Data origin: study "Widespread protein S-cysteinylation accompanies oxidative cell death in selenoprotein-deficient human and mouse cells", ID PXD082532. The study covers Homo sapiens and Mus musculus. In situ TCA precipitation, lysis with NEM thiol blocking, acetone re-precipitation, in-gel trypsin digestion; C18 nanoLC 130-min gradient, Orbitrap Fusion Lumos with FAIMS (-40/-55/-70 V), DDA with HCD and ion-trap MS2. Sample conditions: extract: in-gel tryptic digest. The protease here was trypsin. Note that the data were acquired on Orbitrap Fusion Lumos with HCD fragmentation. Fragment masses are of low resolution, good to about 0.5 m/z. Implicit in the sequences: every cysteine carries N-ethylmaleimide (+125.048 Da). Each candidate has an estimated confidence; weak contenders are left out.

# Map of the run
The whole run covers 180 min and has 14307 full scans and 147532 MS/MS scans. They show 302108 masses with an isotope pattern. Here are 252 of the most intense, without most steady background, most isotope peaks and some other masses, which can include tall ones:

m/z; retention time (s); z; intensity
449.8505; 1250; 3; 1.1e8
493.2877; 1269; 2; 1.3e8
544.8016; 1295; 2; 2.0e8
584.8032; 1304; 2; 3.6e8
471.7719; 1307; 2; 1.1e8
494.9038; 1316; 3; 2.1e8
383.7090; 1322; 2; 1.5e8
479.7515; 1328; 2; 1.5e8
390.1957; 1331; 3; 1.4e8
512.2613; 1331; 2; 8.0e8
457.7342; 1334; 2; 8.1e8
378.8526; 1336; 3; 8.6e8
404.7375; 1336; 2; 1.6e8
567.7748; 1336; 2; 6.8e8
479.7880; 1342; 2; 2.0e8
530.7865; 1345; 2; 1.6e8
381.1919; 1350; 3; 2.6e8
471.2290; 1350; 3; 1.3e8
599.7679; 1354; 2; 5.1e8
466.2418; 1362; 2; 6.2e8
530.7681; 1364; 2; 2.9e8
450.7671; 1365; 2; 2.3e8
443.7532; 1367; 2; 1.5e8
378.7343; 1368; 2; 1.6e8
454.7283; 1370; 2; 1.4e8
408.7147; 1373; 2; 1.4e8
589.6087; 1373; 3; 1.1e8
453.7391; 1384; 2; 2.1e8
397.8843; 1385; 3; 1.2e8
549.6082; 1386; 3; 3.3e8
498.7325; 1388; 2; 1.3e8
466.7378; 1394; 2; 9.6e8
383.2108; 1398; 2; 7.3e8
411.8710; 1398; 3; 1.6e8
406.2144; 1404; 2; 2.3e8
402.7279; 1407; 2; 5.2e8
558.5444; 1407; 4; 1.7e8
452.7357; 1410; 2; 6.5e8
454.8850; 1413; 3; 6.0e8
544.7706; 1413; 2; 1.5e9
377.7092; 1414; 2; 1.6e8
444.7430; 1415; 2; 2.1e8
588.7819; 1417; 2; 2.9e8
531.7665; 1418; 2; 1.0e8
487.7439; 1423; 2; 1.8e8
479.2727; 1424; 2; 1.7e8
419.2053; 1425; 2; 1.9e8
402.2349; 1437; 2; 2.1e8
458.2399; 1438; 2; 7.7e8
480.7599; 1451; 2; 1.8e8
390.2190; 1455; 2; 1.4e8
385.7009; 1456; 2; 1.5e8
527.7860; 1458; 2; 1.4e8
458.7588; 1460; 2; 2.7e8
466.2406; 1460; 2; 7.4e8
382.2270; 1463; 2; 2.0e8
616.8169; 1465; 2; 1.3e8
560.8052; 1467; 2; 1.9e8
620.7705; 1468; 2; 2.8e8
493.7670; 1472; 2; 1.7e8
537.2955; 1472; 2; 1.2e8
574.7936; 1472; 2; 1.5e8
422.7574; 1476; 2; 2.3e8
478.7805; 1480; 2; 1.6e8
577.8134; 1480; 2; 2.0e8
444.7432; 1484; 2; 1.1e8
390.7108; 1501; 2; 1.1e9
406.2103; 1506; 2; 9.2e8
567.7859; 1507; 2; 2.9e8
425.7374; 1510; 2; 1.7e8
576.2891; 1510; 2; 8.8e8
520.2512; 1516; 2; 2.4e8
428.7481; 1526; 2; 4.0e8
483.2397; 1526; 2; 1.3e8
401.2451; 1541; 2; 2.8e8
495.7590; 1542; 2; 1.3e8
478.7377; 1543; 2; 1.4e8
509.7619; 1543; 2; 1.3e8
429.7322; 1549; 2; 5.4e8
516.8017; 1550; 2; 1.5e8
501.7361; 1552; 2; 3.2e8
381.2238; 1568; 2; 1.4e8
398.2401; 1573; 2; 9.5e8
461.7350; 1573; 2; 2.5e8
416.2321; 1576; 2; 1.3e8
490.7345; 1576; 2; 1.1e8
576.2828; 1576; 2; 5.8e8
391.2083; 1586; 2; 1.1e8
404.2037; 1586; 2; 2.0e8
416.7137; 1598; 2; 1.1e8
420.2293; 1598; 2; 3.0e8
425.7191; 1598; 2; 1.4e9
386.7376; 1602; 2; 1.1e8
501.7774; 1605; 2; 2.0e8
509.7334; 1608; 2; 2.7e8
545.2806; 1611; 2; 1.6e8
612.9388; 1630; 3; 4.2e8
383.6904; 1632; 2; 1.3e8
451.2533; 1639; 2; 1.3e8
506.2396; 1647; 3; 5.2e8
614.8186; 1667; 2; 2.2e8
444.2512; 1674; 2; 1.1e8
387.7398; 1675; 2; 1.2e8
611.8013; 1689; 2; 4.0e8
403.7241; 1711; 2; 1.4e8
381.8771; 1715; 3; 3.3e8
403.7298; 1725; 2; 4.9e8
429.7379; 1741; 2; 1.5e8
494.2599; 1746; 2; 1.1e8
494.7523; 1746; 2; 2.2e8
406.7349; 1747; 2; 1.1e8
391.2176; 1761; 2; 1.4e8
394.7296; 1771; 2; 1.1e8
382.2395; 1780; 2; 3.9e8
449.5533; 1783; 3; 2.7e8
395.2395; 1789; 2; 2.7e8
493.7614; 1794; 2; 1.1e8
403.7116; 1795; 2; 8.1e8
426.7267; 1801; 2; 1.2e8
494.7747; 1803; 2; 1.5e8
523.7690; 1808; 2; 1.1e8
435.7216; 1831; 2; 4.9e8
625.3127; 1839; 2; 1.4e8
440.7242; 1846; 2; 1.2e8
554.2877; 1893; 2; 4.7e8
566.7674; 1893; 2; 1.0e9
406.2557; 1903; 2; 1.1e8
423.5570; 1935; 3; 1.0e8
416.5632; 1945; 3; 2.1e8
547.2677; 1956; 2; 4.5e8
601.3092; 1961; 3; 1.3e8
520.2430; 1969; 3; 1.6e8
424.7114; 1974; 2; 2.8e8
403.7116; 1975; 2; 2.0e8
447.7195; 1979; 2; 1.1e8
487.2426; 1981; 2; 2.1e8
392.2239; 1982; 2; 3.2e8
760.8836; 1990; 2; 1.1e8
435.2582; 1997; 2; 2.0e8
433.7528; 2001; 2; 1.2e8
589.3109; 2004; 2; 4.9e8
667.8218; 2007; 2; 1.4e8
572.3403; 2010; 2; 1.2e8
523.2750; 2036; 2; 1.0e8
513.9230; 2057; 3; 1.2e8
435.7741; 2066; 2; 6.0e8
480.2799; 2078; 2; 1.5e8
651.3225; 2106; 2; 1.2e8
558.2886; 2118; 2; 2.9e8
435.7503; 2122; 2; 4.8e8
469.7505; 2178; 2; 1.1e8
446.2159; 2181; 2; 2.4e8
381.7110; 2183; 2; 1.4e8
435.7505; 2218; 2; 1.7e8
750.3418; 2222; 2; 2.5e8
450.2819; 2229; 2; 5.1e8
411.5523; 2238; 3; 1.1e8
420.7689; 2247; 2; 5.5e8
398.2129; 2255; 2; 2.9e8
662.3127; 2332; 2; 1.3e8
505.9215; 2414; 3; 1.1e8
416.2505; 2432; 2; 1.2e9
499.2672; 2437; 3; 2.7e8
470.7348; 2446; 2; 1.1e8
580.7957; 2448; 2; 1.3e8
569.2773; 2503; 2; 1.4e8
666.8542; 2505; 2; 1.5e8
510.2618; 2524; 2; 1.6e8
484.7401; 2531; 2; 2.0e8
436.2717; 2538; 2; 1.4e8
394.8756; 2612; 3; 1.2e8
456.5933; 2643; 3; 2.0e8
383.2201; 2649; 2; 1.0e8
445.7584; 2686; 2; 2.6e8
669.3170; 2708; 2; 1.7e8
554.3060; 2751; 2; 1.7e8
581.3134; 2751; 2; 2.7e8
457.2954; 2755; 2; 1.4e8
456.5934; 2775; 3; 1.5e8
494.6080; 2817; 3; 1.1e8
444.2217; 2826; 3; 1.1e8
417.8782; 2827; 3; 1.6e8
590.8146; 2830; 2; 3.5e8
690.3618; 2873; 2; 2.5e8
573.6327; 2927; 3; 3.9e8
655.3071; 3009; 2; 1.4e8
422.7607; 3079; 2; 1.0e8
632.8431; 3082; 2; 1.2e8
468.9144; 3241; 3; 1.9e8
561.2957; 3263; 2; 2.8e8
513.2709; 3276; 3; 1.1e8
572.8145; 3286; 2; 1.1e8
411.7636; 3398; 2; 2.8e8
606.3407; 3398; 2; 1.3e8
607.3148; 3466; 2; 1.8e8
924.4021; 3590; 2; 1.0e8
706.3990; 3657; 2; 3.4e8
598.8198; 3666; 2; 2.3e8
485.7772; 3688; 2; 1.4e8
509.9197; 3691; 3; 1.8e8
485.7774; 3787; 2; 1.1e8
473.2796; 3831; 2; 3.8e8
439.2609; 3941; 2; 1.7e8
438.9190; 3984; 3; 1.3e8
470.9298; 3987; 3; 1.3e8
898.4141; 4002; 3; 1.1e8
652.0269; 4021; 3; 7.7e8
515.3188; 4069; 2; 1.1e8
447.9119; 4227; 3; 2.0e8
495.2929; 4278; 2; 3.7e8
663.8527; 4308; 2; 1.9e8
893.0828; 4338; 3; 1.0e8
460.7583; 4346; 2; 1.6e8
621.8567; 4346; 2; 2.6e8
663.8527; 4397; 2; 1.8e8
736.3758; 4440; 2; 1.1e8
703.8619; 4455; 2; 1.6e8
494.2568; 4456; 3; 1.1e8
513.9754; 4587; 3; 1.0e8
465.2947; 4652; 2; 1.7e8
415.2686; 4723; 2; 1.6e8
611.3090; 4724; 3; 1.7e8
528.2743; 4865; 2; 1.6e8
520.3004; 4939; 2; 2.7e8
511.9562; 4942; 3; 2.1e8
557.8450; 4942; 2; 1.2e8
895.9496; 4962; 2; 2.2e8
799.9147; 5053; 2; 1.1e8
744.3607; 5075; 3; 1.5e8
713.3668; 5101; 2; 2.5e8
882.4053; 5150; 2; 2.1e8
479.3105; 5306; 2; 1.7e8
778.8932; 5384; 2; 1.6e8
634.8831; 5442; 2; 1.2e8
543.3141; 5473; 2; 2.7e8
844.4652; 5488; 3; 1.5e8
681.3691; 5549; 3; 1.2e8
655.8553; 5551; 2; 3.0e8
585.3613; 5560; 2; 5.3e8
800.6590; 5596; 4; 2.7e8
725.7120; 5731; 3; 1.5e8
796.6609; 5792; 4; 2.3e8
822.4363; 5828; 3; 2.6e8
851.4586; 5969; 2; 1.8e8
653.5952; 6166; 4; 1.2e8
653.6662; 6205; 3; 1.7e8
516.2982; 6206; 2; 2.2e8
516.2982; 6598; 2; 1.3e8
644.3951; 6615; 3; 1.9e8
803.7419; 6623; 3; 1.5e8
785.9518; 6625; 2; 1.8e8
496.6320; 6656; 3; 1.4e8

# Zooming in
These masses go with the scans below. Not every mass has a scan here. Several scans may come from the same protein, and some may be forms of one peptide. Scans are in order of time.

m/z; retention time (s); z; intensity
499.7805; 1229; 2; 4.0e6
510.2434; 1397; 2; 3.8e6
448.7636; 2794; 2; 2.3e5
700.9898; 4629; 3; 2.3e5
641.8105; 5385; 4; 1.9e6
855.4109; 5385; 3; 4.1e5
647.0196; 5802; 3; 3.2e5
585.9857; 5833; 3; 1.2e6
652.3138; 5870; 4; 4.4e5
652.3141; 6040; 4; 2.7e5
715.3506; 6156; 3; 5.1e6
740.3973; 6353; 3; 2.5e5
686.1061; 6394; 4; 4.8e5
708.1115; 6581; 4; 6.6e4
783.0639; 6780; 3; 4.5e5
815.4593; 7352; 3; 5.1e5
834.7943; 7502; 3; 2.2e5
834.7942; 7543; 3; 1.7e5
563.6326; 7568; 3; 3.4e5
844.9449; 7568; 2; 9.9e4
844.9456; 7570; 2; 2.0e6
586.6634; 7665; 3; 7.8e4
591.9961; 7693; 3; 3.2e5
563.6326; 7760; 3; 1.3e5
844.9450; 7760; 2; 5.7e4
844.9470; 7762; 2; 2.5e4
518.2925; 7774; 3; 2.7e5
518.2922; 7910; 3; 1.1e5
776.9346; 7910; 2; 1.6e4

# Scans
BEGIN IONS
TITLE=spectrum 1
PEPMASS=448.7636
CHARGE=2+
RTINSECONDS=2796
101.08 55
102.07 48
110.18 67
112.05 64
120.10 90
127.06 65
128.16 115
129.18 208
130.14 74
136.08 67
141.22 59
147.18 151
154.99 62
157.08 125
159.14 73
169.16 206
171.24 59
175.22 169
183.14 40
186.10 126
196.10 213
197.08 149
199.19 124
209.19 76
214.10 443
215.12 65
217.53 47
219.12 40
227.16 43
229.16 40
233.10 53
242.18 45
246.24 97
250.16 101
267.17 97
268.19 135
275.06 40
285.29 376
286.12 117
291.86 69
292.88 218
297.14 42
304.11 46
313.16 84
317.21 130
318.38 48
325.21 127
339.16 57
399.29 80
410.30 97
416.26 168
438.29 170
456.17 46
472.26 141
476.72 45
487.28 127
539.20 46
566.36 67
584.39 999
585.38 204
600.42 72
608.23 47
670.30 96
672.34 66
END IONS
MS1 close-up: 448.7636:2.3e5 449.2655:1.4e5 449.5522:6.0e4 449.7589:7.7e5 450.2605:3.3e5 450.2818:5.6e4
Peptide candidates:
* [Acetyl]-NGVPAVGLK (probable)
From: Coatomer subunit alpha (COPA, P53621, Homo sapiens)
Explained peaks: 129.18 a1 or y1-H2O; 147.18 y1; 157.08 b1; 186.10 a2; 196.10 b2-H2O; 214.10 b2; 242.18 y2-H2O; 285.29 a3; 292.88 y6 2+; 313.16 b3; 317.21 y3; 399.29 y4-NH3; 410.30 b4; 416.26 y4; 487.28 y5; 566.36 y6-H2O; 584.39 y6; 585.38 y6 M+1

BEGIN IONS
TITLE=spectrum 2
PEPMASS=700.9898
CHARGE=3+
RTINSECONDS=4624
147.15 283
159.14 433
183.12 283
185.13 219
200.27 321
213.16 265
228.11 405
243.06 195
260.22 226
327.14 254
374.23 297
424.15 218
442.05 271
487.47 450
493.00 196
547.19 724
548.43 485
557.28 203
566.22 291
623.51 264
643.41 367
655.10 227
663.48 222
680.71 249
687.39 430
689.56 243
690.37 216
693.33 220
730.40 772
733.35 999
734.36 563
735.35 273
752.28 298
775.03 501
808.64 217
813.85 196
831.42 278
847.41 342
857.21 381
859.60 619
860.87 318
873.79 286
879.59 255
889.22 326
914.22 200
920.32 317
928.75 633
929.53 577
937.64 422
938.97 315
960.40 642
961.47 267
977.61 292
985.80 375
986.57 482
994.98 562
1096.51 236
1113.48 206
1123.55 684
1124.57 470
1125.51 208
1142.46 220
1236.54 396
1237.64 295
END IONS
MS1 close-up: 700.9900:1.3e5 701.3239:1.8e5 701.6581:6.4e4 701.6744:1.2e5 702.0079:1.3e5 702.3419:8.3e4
Peptide candidates:
* LNQENEHIYNLWCSGR (confident)
From: PAT complex subunit CCDC47 (Ccdc47, Q9D024, Mus musculus)
Explained peaks: 159.14 Imm-W; 228.11 b2; 243.06 b4 2+; 424.15 y6 2+ or b7-H2O 2+; 547.19 y4; 663.48 y15 3+; 687.39 y10 2+; 733.35 y5; 734.36 y5 M+1; 752.28 y11 2+; 808.64 y12 2+; 873.79 y13 2+; 937.64 y14 2+; 960.40 y7; 961.47 y7 M+1; 1123.55 y8; 1124.57 y8 M+1; 1236.54 y9; 1237.64 y9 M+1

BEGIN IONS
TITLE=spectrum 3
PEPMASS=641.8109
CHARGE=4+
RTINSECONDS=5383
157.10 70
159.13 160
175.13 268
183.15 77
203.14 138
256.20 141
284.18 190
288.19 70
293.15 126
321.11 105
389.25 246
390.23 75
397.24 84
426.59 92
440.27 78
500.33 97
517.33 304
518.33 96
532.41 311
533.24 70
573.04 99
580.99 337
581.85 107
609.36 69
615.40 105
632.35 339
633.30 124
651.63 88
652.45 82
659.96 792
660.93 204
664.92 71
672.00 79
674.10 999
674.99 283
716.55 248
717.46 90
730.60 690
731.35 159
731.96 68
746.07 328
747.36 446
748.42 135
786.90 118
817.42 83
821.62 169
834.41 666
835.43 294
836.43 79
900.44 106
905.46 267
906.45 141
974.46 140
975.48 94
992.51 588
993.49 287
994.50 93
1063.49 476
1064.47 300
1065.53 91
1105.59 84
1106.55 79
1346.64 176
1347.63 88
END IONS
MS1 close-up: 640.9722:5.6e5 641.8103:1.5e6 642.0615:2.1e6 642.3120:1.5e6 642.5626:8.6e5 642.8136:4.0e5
Peptide candidates:
* TTFFHHEYPWILSASDDQTIR (confident)
From: Coatomer subunit alpha (COPA, P53621, Homo sapiens)
Explained peaks: 157.10 y1-H2O; 159.13 Imm-W; 175.13 y1; 203.14 b2; 288.19 y2; 389.25 y3; 390.23 y3 M+1; 500.33 y4-NH3; 517.33 y4; 518.33 y4 M+1; 532.41 b8 2+; 580.99 b9 2+; 615.40 y5-NH3; 632.35 y5; 633.30 y5 M+1; 664.92 b10-H2O 2+; 674.10 b10 2+; 730.60 b11 2+; 747.36 y6; 748.42 y6 M+1; 786.90 b12 2+; 817.42 y7-NH3; 821.62 b13-H2O 2+; 834.41 y7; 835.43 y7 M+1; 900.44 b7; 905.46 y8; 906.45 y8 M+1; 974.46 y9-H2O; 992.51 y9; 993.49 y9 M+1; 1063.49 b8; 1064.47 b8 M+1; 1105.59 y10; 1346.64 b10; 1347.63 b10 M+1

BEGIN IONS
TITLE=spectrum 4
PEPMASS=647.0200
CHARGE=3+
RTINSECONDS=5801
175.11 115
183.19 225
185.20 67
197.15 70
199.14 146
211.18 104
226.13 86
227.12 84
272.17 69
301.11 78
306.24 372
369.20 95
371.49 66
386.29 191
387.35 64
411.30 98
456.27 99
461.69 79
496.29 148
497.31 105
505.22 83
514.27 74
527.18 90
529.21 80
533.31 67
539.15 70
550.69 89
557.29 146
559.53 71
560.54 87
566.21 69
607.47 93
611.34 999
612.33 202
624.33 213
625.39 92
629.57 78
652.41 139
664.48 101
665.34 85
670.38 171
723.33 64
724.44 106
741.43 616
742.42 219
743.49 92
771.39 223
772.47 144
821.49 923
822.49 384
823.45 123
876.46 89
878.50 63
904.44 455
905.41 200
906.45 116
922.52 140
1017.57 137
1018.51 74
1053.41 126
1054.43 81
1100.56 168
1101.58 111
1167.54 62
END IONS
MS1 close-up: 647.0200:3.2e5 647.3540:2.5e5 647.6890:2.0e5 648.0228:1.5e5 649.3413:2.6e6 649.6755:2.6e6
Peptide candidates:
* [Acetyl]-IYHTIAYLTPLPQPNR (likely)
From: Microsomal glutathione S-transferase 1 (MGST1, P10620, Homo sapiens), if the peptide is right
Explained peaks: 175.11 y1; 272.17 y2-NH3; 301.11 b2-H2O; 306.24 y5 2+; 369.20 y3-NH3; 371.49 b6 2+; 386.29 y3; 387.35 y3 M+1; 411.30 y7 2+; 456.27 b3; 461.69 y8 2+; 496.29 y4-H2O; 514.27 y4; 557.29 b4; 611.34 y5; 612.33 y5 M+1; 652.41 b5-H2O; 670.38 b5; 723.33 b6-H2O; 724.44 y6; 741.43 b6; 821.49 y7; 822.49 y7 M+1; 876.46 a7; 904.44 b7; 905.41 b7 M+1; 922.52 y8; 1017.57 b8; 1018.51 b8 M+1; 1100.56 b9-H2O; 1101.58 b9-H2O M+1

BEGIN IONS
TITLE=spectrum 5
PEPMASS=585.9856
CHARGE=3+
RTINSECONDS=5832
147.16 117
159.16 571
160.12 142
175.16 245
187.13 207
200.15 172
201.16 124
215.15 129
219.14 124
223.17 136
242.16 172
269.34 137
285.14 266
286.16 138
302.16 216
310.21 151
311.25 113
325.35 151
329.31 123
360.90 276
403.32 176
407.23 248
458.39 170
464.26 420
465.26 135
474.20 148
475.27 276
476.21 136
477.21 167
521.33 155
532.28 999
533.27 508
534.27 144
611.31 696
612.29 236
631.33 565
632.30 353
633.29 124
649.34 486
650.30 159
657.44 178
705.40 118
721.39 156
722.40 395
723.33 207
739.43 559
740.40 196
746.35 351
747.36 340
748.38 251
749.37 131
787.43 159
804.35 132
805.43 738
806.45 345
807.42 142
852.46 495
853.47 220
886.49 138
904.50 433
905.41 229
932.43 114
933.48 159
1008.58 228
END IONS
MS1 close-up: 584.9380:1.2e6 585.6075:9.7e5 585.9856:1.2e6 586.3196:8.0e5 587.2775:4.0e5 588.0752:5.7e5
Peptide candidates:
* [Acetyl]-LLHDQVGVIQFGPYK (probable)
From: Coatomer subunit alpha (COPA, P53621, Homo sapiens)
Explained peaks: 147.16 y1; 310.21 y2; 325.35 b5 2+; 403.32 b7 2+; 407.23 y3; 464.26 y4; 465.26 y4 M+1; 521.33 b4; 611.31 y5; 612.29 y5 M+1; 631.33 b5-H2O; 649.34 b5; 650.30 b5 M+1; 721.39 y6-H2O; 722.40 y6-NH3; 723.33 y6-NH3 M+1; 739.43 y6; 740.40 y6 M+1; 787.43 b7-H2O; 805.43 b7 or b14 2+; 852.46 y7; 853.47 y7 M+1; 886.49 b8-H2O; 904.50 b8; 905.41 b8 M+1; 1008.58 y9

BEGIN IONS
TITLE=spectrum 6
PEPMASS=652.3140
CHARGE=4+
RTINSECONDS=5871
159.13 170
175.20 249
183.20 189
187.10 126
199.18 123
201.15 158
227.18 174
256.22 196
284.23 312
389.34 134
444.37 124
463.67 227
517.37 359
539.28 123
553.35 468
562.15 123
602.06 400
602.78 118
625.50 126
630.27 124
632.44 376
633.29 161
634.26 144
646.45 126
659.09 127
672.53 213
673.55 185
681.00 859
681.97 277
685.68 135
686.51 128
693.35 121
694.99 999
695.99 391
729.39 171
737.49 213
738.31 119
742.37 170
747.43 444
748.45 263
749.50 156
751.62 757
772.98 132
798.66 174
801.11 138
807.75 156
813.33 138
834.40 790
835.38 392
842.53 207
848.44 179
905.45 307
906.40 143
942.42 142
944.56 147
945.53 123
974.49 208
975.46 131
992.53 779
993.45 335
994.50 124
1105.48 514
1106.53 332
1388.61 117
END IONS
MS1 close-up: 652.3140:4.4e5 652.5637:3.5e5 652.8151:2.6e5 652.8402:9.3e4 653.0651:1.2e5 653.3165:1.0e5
Peptide candidates: unidentified

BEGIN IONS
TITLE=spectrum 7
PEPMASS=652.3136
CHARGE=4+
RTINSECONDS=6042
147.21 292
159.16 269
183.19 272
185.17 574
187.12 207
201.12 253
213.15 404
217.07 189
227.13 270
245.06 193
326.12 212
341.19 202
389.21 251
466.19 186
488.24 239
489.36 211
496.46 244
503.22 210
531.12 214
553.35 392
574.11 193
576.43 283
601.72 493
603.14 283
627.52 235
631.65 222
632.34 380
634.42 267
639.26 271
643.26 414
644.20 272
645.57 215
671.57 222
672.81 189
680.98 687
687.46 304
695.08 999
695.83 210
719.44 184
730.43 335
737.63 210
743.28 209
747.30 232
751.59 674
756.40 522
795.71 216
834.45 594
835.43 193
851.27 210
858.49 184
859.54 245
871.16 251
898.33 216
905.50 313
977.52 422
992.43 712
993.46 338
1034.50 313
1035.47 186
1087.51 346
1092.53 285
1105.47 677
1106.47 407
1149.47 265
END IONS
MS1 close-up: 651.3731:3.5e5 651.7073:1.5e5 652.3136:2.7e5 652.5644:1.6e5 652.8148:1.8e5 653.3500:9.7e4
Compared with scan 3, this peptide measures about 42.01 Da heavier. Recurring here: that scan's y3, y5, y6, y7, y8 and y9. Moved by the same mass, divided by the ion's charge: scan 3's b2 to 245.06, b9 2+ to 601.72, b10 2+ to 695.08.
Peptide candidates:
* [Acetyl]-TTFFHHEYPWILSASDDQTIR (likely)
From: Coatomer subunit alpha (COPA, P53621, Homo sapiens), if the peptide is right
Explained peaks: 159.16 Imm-W; 217.07 a2; 227.13 b2-H2O; 245.06 b2; 389.21 y3; 553.35 y10 2+ or b8 2+; 601.72 b9 2+; 632.34 y5; 695.08 b10 2+; 747.30 y6; 751.59 y13 2+ or b11 2+; 834.45 y7; 835.43 y7 M+1; 851.27 b13 2+; 905.50 y8; 992.43 y9; 993.46 y9 M+1; 1034.50 y17 2+; 1087.51 b8-H2O; 1105.47 b8 or y10

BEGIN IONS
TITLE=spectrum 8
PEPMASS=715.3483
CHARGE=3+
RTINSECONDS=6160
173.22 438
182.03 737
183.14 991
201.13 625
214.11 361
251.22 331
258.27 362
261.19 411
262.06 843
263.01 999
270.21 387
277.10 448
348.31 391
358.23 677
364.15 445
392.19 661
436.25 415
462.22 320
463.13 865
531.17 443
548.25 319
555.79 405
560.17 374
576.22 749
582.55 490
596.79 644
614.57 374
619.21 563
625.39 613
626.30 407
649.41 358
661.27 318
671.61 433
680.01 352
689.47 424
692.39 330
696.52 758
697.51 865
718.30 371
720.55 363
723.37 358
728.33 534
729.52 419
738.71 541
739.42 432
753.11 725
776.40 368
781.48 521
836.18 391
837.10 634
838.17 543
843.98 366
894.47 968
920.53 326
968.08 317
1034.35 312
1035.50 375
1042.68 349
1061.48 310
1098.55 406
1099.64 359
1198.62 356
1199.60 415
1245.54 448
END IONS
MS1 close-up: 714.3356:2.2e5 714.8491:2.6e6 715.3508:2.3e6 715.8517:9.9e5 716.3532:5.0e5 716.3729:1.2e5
Peptide candidates:
* DMESLLPLM[Oxidation]NM[Oxidation]VIYSIDK (probable)
From: PAT complex subunit CCDC47 (Ccdc47, Q9D024, Mus musculus)
Explained peaks: 262.06 y2; 462.22 y4; 463.13 b4; 576.22 b5; 625.39 y5; 680.01 y11 2+; 728.33 y12 2+; 1098.55 y9; 1099.64 y9 M+1; 1245.54 y10

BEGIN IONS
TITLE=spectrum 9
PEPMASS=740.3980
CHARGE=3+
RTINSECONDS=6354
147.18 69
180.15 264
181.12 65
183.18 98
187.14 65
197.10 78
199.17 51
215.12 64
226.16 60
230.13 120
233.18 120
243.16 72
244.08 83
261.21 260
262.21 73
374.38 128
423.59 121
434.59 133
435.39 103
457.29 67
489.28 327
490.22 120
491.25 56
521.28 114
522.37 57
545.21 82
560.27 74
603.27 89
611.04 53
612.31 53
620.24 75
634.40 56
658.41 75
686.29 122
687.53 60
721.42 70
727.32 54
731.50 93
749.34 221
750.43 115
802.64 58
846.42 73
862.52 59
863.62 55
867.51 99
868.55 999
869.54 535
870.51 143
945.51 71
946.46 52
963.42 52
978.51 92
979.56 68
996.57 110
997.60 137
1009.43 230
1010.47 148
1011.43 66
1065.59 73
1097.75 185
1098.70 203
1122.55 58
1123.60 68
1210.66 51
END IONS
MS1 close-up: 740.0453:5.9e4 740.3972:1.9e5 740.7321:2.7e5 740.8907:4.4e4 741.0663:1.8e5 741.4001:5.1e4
Peptide candidates:
* LM[Oxidation]PYLDPYITQPIIQIER (confident)
From: Phosphoinositide 3-kinase regulatory subunit 4 (PIK3R4, Q99570, Homo sapiens)
Explained peaks: 233.18 a2; 243.16 b2-H2O; 244.08 b2-NH3; 261.21 b2; 521.28 b4; 545.21 y4; 603.27 b10-H2O 2+; 612.31 b10 2+; 634.40 b5; 658.41 y5; 721.42 a6; 749.34 b6; 750.43 b6 M+1; 846.42 b7; 868.55 y7; 869.54 y7 M+1; 978.51 y8-H2O; 996.57 y8; 1009.43 b8; 1010.47 b8 M+1; 1097.75 y9; 1122.55 b9; 1210.66 y10

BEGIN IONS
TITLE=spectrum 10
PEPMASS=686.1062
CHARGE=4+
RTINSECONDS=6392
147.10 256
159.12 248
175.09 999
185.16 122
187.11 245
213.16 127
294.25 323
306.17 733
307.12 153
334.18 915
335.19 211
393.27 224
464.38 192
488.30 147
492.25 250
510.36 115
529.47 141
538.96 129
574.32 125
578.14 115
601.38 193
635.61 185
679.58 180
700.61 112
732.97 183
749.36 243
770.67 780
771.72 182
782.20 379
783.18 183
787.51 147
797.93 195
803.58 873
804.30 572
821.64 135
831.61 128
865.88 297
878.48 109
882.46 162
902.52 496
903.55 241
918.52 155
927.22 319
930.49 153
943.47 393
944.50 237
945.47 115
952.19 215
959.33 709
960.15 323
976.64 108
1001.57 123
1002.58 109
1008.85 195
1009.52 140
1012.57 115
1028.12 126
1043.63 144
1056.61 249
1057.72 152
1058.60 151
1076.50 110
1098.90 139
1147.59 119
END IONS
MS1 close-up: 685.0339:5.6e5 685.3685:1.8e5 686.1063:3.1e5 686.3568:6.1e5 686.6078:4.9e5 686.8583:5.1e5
Peptide candidates:
* FWVLAAHPNLNLFAAGHDGGM[Oxidation]IVFK (probable)
From: Coatomer subunit alpha (COPA, P53621, Homo sapiens)
Explained peaks: 147.10 y1; 159.12 Imm-W; 294.25 y2; 306.17 a2; 334.18 b2; 393.27 y3; 538.96 y10 2+; 574.32 y11 2+; 732.97 y21 3+; 749.36 y7-H2O; 770.67 y22 3+; 797.93 b14 2+; 803.58 y23 3+; 882.46 y8; 930.49 b17 2+; 959.33 y18 2+; 1001.57 y9-H2O; 1076.50 y10; 1098.90 y21 2+; 1147.59 y11

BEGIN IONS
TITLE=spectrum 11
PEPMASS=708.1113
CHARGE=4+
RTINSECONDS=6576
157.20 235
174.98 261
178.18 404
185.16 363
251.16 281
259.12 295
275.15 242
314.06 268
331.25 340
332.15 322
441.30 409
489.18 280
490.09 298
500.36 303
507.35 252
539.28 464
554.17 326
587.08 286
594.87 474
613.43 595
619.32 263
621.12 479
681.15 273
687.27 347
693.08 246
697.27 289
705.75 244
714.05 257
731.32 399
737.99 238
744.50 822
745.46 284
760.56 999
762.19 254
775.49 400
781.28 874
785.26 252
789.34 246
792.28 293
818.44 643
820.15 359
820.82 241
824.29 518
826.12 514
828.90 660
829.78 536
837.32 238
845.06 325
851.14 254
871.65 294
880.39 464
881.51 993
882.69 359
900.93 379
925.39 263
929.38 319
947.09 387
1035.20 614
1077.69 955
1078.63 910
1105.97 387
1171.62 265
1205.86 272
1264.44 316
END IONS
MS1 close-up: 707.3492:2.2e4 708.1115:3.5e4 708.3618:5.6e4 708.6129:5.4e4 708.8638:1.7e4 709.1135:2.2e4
Peptide candidates:
* ICEM[Oxidation]AAYFTHSNLQPVHMILVLR picked at isotope +2 (confident)
From: Coatomer subunit alpha (COPA, P53621, Homo sapiens)
Explained peaks: 157.20 y1-H2O; 251.16 y4 2+; 441.30 y7 2+; 500.36 y4; 507.35 y13 3+; 587.08 y15 3+; 613.43 y5; 714.05 y18 3+; 744.50 y6; 745.46 y6 M+1; 760.56 y13 2+; 828.90 y14 2+; 881.51 y7; 882.69 y7 M+1; 1077.69 y9; 1105.97 y19 2+; 1171.62 b9; 1205.86 y10

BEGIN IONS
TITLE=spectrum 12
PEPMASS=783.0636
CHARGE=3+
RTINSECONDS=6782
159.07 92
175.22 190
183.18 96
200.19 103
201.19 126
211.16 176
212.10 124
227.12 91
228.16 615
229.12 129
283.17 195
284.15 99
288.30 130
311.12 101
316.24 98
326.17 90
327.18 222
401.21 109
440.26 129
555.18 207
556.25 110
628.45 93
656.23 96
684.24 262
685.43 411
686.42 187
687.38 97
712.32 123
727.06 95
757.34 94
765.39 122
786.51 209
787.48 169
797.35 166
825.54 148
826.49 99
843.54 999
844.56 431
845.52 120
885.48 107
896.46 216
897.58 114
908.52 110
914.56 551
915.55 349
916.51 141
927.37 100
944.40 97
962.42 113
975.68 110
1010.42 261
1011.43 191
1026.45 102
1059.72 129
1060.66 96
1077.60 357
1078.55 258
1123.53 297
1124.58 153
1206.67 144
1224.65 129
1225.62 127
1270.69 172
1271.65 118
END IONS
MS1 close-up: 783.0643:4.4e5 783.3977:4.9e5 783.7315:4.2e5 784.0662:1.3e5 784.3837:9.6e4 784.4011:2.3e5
Peptide candidates:
* VQVPNCDEIFYAGTGNLLLR (confident)
From: Coatomer subunit alpha (COPA, P53621, Homo sapiens)
Explained peaks: 175.22 y1; 200.19 a2; 201.19 y3 2+; 211.16 b2-NH3; 228.16 b2; 288.30 y2; 327.18 b3; 401.21 y3; 628.45 y5; 685.43 y6; 686.42 y6 M+1; 786.51 y7; 825.54 y8-H2O; 843.54 y8; 844.56 y8 M+1; 896.46 y15-H2O 2+ or y9-H2O; 908.52 b16-H2O 2+; 914.56 y9; 915.55 y9 M+1; 962.42 y16 2+; 1010.42 b8; 1011.43 b8 M+1; 1077.60 y10; 1078.55 y10 M+1; 1123.53 b9; 1206.67 y11-H2O; 1224.65 y11; 1270.69 b10; 1271.65 b10 M+1

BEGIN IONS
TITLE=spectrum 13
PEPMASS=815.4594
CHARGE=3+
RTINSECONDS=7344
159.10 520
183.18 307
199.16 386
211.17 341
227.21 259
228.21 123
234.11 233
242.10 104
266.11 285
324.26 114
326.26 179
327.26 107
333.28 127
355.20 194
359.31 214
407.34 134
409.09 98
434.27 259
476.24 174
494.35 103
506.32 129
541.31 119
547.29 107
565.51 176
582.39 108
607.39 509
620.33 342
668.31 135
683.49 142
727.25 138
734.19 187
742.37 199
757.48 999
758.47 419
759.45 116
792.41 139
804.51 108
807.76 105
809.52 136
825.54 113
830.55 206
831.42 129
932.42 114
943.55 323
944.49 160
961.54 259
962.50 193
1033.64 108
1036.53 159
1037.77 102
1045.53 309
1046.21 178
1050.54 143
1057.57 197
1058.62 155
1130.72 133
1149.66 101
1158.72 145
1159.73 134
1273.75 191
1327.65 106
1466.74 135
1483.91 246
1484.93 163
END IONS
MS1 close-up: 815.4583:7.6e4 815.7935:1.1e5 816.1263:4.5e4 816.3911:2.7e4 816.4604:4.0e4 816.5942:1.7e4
Peptide candidates:
* LLQPPAPIMPLDTNWPLLTVSK (confident)
From: Coatomer subunit alpha (COPA, P53621, Homo sapiens)
Explained peaks: 159.10 Imm-W; 199.16 a2; 227.21 b2; 234.11 y2; 333.28 y3; 355.20 b3; 434.27 y4; 547.29 y5; 620.33 b6; 742.37 y13 2+ or b14-H2O 2+; 757.48 y7; 758.47 y7 M+1; 809.52 parent-H2O 3+; 830.55 b8; 831.42 b8 M+1; 943.55 y8; 961.54 b9; 962.50 b9 M+1; 1036.53 y19-H2O 2+; 1045.53 y19 2+; 1057.57 y9; 1149.66 b21 2+; 1158.72 y10; 1159.73 y10 M+1; 1273.75 y11; 1466.74 y13-NH3

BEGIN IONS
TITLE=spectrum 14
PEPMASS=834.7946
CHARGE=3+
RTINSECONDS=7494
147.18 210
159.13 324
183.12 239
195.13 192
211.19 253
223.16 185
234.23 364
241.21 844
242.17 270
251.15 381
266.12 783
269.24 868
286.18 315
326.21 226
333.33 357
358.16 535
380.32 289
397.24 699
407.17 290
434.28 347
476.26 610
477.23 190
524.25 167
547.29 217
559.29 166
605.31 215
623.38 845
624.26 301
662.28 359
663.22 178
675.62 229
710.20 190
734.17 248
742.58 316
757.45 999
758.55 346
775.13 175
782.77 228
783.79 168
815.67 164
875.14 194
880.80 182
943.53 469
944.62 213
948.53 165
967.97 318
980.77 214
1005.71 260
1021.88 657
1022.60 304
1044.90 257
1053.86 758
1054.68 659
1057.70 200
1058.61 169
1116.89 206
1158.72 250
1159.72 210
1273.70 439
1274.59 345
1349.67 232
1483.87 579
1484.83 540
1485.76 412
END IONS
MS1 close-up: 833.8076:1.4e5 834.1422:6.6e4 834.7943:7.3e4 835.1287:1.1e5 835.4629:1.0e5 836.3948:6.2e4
Against scan 13, this peptide measures about 58.01 Da heavier. Shared peaks include that scan's y3, y4, y5, y7, y8, y9, y10 and y11.
Peptide candidates:
* [Acetyl]-LLQPPAPIM[Oxidation]PLDTNWPLLTVSK (likely)
From: Coatomer subunit alpha (COPA, P53621, Homo sapiens), if the peptide is right
Explained peaks: 147.18 y1; 159.13 Imm-W; 234.23 y2; 241.21 a2; 251.15 b2-H2O; 269.24 b2; 333.33 y3; 380.32 b3-NH3 or b7 2+; 397.24 b3; 434.28 y4; 547.29 y5; 662.28 b6; 663.22 b6 M+1; 742.58 y13 2+; 757.45 y7; 758.55 y7 M+1; 943.53 y8; 944.62 y8 M+1; 1053.86 y19 2+; 1057.70 y9; 1058.61 y9 M+1; 1158.72 y10; 1159.72 y10 M+1; 1273.70 y11; 1274.59 y11 M+1; 1483.87 y13; 1484.83 y13 M+1

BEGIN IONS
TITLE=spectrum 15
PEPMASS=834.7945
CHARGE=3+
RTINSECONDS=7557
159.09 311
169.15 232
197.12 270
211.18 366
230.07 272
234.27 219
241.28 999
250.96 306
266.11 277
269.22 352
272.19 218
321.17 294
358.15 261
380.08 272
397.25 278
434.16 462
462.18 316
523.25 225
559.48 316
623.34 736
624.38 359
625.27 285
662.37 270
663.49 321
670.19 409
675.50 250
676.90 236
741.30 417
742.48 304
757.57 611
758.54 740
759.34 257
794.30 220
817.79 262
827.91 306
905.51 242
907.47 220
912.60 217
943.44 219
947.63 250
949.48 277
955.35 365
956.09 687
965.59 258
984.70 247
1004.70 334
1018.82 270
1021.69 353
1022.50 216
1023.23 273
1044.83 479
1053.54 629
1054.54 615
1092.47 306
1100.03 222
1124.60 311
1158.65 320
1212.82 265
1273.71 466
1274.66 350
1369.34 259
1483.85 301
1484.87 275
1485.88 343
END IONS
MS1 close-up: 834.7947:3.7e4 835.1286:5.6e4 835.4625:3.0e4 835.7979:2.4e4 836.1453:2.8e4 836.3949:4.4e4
Against scan 13, the neutral mass is about 58.01 Da heavier. Shared peaks include scan 13's y2, y4, y7, y8, y10 and y11.
Peptide candidates:
* [Acetyl]-LLQPPAPIM[Oxidation]PLDTNWPLLTVSK (probable)
From: Coatomer subunit alpha (COPA, P53621, Homo sapiens)
Explained peaks: 159.09 Imm-W; 234.27 y2; 241.28 a2; 269.22 b2; 397.25 b3; 434.16 y4; 662.37 b6; 757.57 y7; 943.44 y8; 947.63 y17-H2O 2+; 1053.54 y19 2+; 1158.65 y10; 1273.71 y11; 1274.66 y11 M+1; 1483.85 y13; 1484.87 y13 M+1

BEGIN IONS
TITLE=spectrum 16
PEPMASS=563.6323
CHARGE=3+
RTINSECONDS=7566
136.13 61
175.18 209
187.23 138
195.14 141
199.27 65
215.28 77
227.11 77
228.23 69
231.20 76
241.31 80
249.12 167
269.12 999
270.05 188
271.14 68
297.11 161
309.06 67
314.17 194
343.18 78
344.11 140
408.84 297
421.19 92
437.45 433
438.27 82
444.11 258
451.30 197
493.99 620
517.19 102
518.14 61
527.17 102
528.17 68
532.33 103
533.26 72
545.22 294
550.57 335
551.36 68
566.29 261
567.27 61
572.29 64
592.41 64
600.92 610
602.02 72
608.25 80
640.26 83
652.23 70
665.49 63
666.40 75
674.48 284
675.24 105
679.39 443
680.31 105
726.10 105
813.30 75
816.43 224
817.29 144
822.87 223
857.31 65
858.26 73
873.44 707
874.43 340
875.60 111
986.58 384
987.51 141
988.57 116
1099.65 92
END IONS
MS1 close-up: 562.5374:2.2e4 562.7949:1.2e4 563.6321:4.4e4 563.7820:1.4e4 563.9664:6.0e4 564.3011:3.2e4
Peptide candidates:
* CLFTLLGHLDYIR (confident)
From: Coatomer subunit alpha (COPA, P53621, Homo sapiens)
Explained peaks: 136.13 Imm-Y; 175.18 y1; 314.17 a2; 408.84 y6 2+ or b6 2+; 437.45 y7 2+ or b7 2+; 451.30 y3; 493.99 y8 2+; 550.57 y9 2+; 566.29 y4; 567.27 y4 M+1; 572.29 b4-H2O; 600.92 y10 2+; 665.49 y11-H2O 2+; 674.48 y11 2+; 679.39 y5; 680.31 y5 M+1; 816.43 y6 or b6; 873.44 y7 or b7; 986.58 y8; 987.51 y8 M+1; 1099.65 y9

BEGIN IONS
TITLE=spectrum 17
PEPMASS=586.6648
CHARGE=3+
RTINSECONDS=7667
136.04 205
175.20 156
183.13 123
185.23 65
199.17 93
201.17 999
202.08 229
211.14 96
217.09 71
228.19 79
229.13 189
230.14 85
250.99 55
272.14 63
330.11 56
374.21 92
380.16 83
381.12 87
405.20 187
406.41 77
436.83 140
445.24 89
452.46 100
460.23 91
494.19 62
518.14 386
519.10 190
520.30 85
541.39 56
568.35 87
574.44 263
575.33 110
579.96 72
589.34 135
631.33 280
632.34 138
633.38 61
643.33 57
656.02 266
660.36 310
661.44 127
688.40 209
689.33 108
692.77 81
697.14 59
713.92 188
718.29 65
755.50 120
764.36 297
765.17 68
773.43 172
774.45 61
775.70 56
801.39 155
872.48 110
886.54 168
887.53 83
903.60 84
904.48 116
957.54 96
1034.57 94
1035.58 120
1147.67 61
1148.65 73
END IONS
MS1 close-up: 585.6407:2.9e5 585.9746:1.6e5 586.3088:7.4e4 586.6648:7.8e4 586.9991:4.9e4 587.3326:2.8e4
Peptide candidates:
* [Delta:H(2)C(2)]-LAYAENIALLAETALR (probable)
From: Phosphoinositide 3-kinase regulatory subunit 4 (PIK3R4, Q99570, Homo sapiens)
Explained peaks: 136.04 Imm-Y; 175.20 y1; 183.13 a2; 211.14 b2; 374.21 b3; 436.83 b8 2+; 445.24 b4; 460.23 y4; 574.44 b5; 575.33 b5 M+1; 589.34 y5; 643.33 y6-NH3; 660.36 y6; 661.44 y6 M+1; 688.40 b6; 689.33 b6 M+1; 692.77 y13 2+; 755.50 y7-H2O; 773.43 y7; 801.39 b7; 872.48 b8; 886.54 y8; 887.53 y8 M+1; 957.54 y9

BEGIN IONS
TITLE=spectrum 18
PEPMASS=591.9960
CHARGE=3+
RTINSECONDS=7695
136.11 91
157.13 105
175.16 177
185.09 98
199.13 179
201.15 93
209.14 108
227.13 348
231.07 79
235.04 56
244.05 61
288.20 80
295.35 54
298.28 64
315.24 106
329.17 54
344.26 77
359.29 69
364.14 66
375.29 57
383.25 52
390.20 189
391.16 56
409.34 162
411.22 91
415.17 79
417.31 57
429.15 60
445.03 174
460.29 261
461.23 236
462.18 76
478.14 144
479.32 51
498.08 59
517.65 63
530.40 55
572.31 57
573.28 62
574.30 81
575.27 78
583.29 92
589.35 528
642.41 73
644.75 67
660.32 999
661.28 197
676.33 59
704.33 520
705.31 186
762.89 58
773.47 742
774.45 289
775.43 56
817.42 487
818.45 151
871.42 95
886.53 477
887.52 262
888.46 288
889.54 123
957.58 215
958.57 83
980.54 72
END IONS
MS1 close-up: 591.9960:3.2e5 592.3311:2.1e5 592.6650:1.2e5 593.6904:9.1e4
Compared with scan 17, this peptide measures about 15.99 Da heavier. Shared peaks include scan 17's y1, y4, y5, y6, y7, y8 and y9. Shifted by that mass: scan 17's b2 to 227.13, b3 to 390.20, b6 to 704.33, b7 to 817.42, b8 to 888.46.
Peptide candidates:
* [Acetyl]-LAYAENIALLAETALR (likely)
From: Phosphoinositide 3-kinase regulatory subunit 4 (PIK3R4, Q99570, Homo sapiens), if the peptide is right
Explained peaks: 136.11 Imm-Y; 157.13 y1-H2O; 175.16 y1; 199.13 a2; 209.14 b2-H2O; 227.13 b2; 288.20 y2; 295.35 y5 2+; 359.29 y3; 390.20 b3; 391.16 b3 M+1; 409.34 b7 2+; 445.03 b8 2+; 460.29 y4; 589.35 y5; 642.41 y6-H2O; 660.32 y6; 661.28 y6 M+1; 676.33 a6; 704.33 b6; 705.31 b6 M+1; 773.47 y7; 817.42 b7; 818.45 b7 M+1; 871.42 b8-NH3; 886.53 y8; 887.52 y8 M+1; 888.46 b8; 889.54 b8 M+1; 957.58 y9; 958.57 y9 M+1

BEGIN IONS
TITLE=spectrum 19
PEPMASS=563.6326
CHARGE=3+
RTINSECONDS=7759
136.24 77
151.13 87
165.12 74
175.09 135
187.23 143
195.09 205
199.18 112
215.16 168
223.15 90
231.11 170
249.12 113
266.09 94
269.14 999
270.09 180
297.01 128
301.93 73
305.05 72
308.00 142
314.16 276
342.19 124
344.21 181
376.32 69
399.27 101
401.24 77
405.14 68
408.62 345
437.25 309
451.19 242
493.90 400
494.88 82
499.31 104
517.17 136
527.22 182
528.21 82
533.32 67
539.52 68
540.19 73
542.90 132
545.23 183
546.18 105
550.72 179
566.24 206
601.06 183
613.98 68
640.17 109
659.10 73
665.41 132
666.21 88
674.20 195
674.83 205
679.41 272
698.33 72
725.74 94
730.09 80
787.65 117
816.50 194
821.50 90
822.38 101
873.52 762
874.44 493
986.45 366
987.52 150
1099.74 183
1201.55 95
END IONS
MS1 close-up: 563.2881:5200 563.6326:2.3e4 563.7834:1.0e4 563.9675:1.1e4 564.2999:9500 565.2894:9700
The same precursor as scan 16, but 3 min later. The peaks in common include that scan's y4, y5, y8, y8 2+, y9, y9 2+, y10 2+ and y11 2+.
Peptide candidates:
* CLFTLLGHLDYIR (confident)
From: Coatomer subunit alpha (COPA, P53621, Homo sapiens)
Explained peaks: 136.24 Imm-Y; 175.09 y1; 314.16 a2; 342.19 b2; 401.24 y10 3+; 408.62 y6 2+ or b6 2+; 437.25 y7 2+ or b7 2+; 451.19 y3; 493.90 y8 2+; 550.72 y9 2+; 566.24 y4; 601.06 y10 2+; 665.41 y11-H2O 2+; 674.83 y11 2+; 679.41 y5; 816.50 y6 or b6; 873.52 y7 or b7; 986.45 y8; 987.52 y8 M+1; 1099.74 y9

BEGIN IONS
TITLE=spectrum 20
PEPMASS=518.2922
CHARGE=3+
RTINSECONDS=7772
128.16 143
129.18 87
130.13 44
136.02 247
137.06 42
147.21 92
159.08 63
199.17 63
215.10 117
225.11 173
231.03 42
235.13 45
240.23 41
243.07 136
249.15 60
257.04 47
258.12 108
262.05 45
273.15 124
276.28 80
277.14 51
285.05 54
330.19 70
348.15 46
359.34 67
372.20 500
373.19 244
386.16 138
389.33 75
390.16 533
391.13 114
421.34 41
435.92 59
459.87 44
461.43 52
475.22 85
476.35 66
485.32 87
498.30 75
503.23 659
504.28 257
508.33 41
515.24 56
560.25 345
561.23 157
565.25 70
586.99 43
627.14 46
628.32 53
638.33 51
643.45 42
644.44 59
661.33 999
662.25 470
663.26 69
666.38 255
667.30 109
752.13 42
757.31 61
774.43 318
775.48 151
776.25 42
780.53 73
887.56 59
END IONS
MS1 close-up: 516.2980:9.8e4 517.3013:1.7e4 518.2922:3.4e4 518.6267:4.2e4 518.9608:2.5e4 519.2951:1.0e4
Peptide candidates:
* [Acetyl]-LSFLYLITGNLEK (probable)
From: Coatomer subunit alpha (COPA, P53621, Homo sapiens)
Explained peaks: 128.16 a1; 136.02 Imm-Y; 147.21 y1; 215.10 a2; 225.11 b2-H2O; 243.07 b2; 258.12 y2-H2O; 276.28 y2; 372.20 b3-H2O or y3-NH3; 389.33 y3; 390.16 b3 or b6 2+; 475.22 a4; 485.32 b4-H2O or y4-H2O; 503.23 y4 or b4; 560.25 y5; 561.23 y5 M+1; 638.33 a5; 661.33 y6; 662.25 y6 M+1; 666.38 b5; 667.30 b5 M+1; 774.43 y7; 775.48 y7 M+1; 887.56 y8

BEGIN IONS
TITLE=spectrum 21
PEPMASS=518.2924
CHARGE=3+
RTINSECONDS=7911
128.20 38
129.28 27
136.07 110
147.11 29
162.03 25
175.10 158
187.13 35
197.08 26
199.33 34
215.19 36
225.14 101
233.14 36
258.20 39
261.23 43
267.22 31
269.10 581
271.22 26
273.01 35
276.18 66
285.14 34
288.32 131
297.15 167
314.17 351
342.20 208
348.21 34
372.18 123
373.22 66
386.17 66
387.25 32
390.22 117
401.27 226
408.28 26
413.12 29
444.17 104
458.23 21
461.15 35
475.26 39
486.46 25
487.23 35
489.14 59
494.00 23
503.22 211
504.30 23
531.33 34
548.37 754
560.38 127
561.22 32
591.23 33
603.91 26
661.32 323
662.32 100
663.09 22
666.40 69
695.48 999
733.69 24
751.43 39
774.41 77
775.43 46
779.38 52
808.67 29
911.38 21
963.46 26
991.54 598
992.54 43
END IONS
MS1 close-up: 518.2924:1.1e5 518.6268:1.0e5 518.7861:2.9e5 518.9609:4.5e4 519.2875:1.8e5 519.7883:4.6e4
The same precursor as scan 20, but 2 min later. Recurring here: scan 20's b5, y1, y2, y5, y6 and y7.
Peptide candidates:
* [Acetyl]-LSFLYLITGNLEK (probable)
From: Coatomer subunit alpha (COPA, P53621, Homo sapiens)
Explained peaks: 136.07 Imm-Y; 147.11 y1; 215.19 a2; 225.14 b2-H2O; 258.20 y2-H2O; 276.18 y2; 372.18 b3-H2O or y3-NH3; 390.22 b3; 444.17 y8 2+; 503.22 y4 or b4; 560.38 y5; 561.22 y5 M+1; 661.32 y6; 662.32 y6 M+1; 666.40 b5; 774.41 y7; 775.43 y7 M+1; 779.38 b6

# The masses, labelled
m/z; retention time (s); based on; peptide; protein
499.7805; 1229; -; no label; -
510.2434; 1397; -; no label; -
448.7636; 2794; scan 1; [Acetyl]-NGVPAVGLK; COPA
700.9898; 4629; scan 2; LNQENEHIYNLWCSGR; Ccdc47
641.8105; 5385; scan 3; TTFFHHEYPWILSASDDQTIR; COPA
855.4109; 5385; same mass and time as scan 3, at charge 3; TTFFHHEYPWILSASDDQTIR; COPA
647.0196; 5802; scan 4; [Acetyl]-IYHTIAYLTPLPQPNR (uncertain); MGST1, if the peptide is right
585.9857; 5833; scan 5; [Acetyl]-LLHDQVGVIQFGPYK; COPA
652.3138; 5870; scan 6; no label; -
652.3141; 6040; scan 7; [Acetyl]-TTFFHHEYPWILSASDDQTIR (uncertain); COPA, if the peptide is right
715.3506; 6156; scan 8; DMESLLPLM[Oxidation]NM[Oxidation]VIYSIDK; Ccdc47
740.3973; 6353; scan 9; LM[Oxidation]PYLDPYITQPIIQIER; PIK3R4
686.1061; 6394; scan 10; FWVLAAHPNLNLFAAGHDGGM[Oxidation]IVFK; COPA
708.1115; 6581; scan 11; ICEM[Oxidation]AAYFTHSNLQPVHMILVLR picked at isotope +2; COPA
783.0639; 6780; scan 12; VQVPNCDEIFYAGTGNLLLR; COPA
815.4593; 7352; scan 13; LLQPPAPIMPLDTNWPLLTVSK; COPA
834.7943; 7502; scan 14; [Acetyl]-LLQPPAPIM[Oxidation]PLDTNWPLLTVSK (uncertain); COPA, if the peptide is right
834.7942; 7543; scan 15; [Acetyl]-LLQPPAPIM[Oxidation]PLDTNWPLLTVSK; COPA
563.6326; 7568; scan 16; CLFTLLGHLDYIR; COPA
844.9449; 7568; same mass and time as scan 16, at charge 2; CLFTLLGHLDYIR; COPA
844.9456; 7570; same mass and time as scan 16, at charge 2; CLFTLLGHLDYIR; COPA
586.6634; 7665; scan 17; [Delta:H(2)C(2)]-LAYAENIALLAETALR; PIK3R4
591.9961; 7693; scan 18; [Acetyl]-LAYAENIALLAETALR (uncertain); PIK3R4, if the peptide is right
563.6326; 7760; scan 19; CLFTLLGHLDYIR; COPA
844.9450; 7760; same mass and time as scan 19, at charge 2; CLFTLLGHLDYIR; COPA
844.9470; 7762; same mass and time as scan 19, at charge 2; CLFTLLGHLDYIR; COPA
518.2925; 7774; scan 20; [Acetyl]-LSFLYLITGNLEK; COPA
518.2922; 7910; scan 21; [Acetyl]-LSFLYLITGNLEK; COPA
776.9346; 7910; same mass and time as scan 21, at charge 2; [Acetyl]-LSFLYLITGNLEK; COPA

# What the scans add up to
- Scans 1, 3, 5, 10, 11, 12, 13, 15, 16, 19, 20 and 21: 9 peptides of Coatomer subunit alpha (COPA, P53621, Homo sapiens). These scans cover residues 85-118, 294-318, 448-467, 703-715, 794-815, 942-956, 994-1002 and 1084-1106 of its 1224 residues. Scans 7 and 14 may belong here too.
- Scans 2 and 8: 2 peptides of PAT complex subunit CCDC47 (Ccdc47, Q9D024, Mus musculus). These scans cover residues 197-212 and 375-392 of its 483 residues.
- Scans 9 and 17: 2 peptides of Phosphoinositide 3-kinase regulatory subunit 4 (PIK3R4, Q99570, Homo sapiens). These scans cover residues 480-495 and 695-712 of its 1358 residues. Scan 18 may belong here too.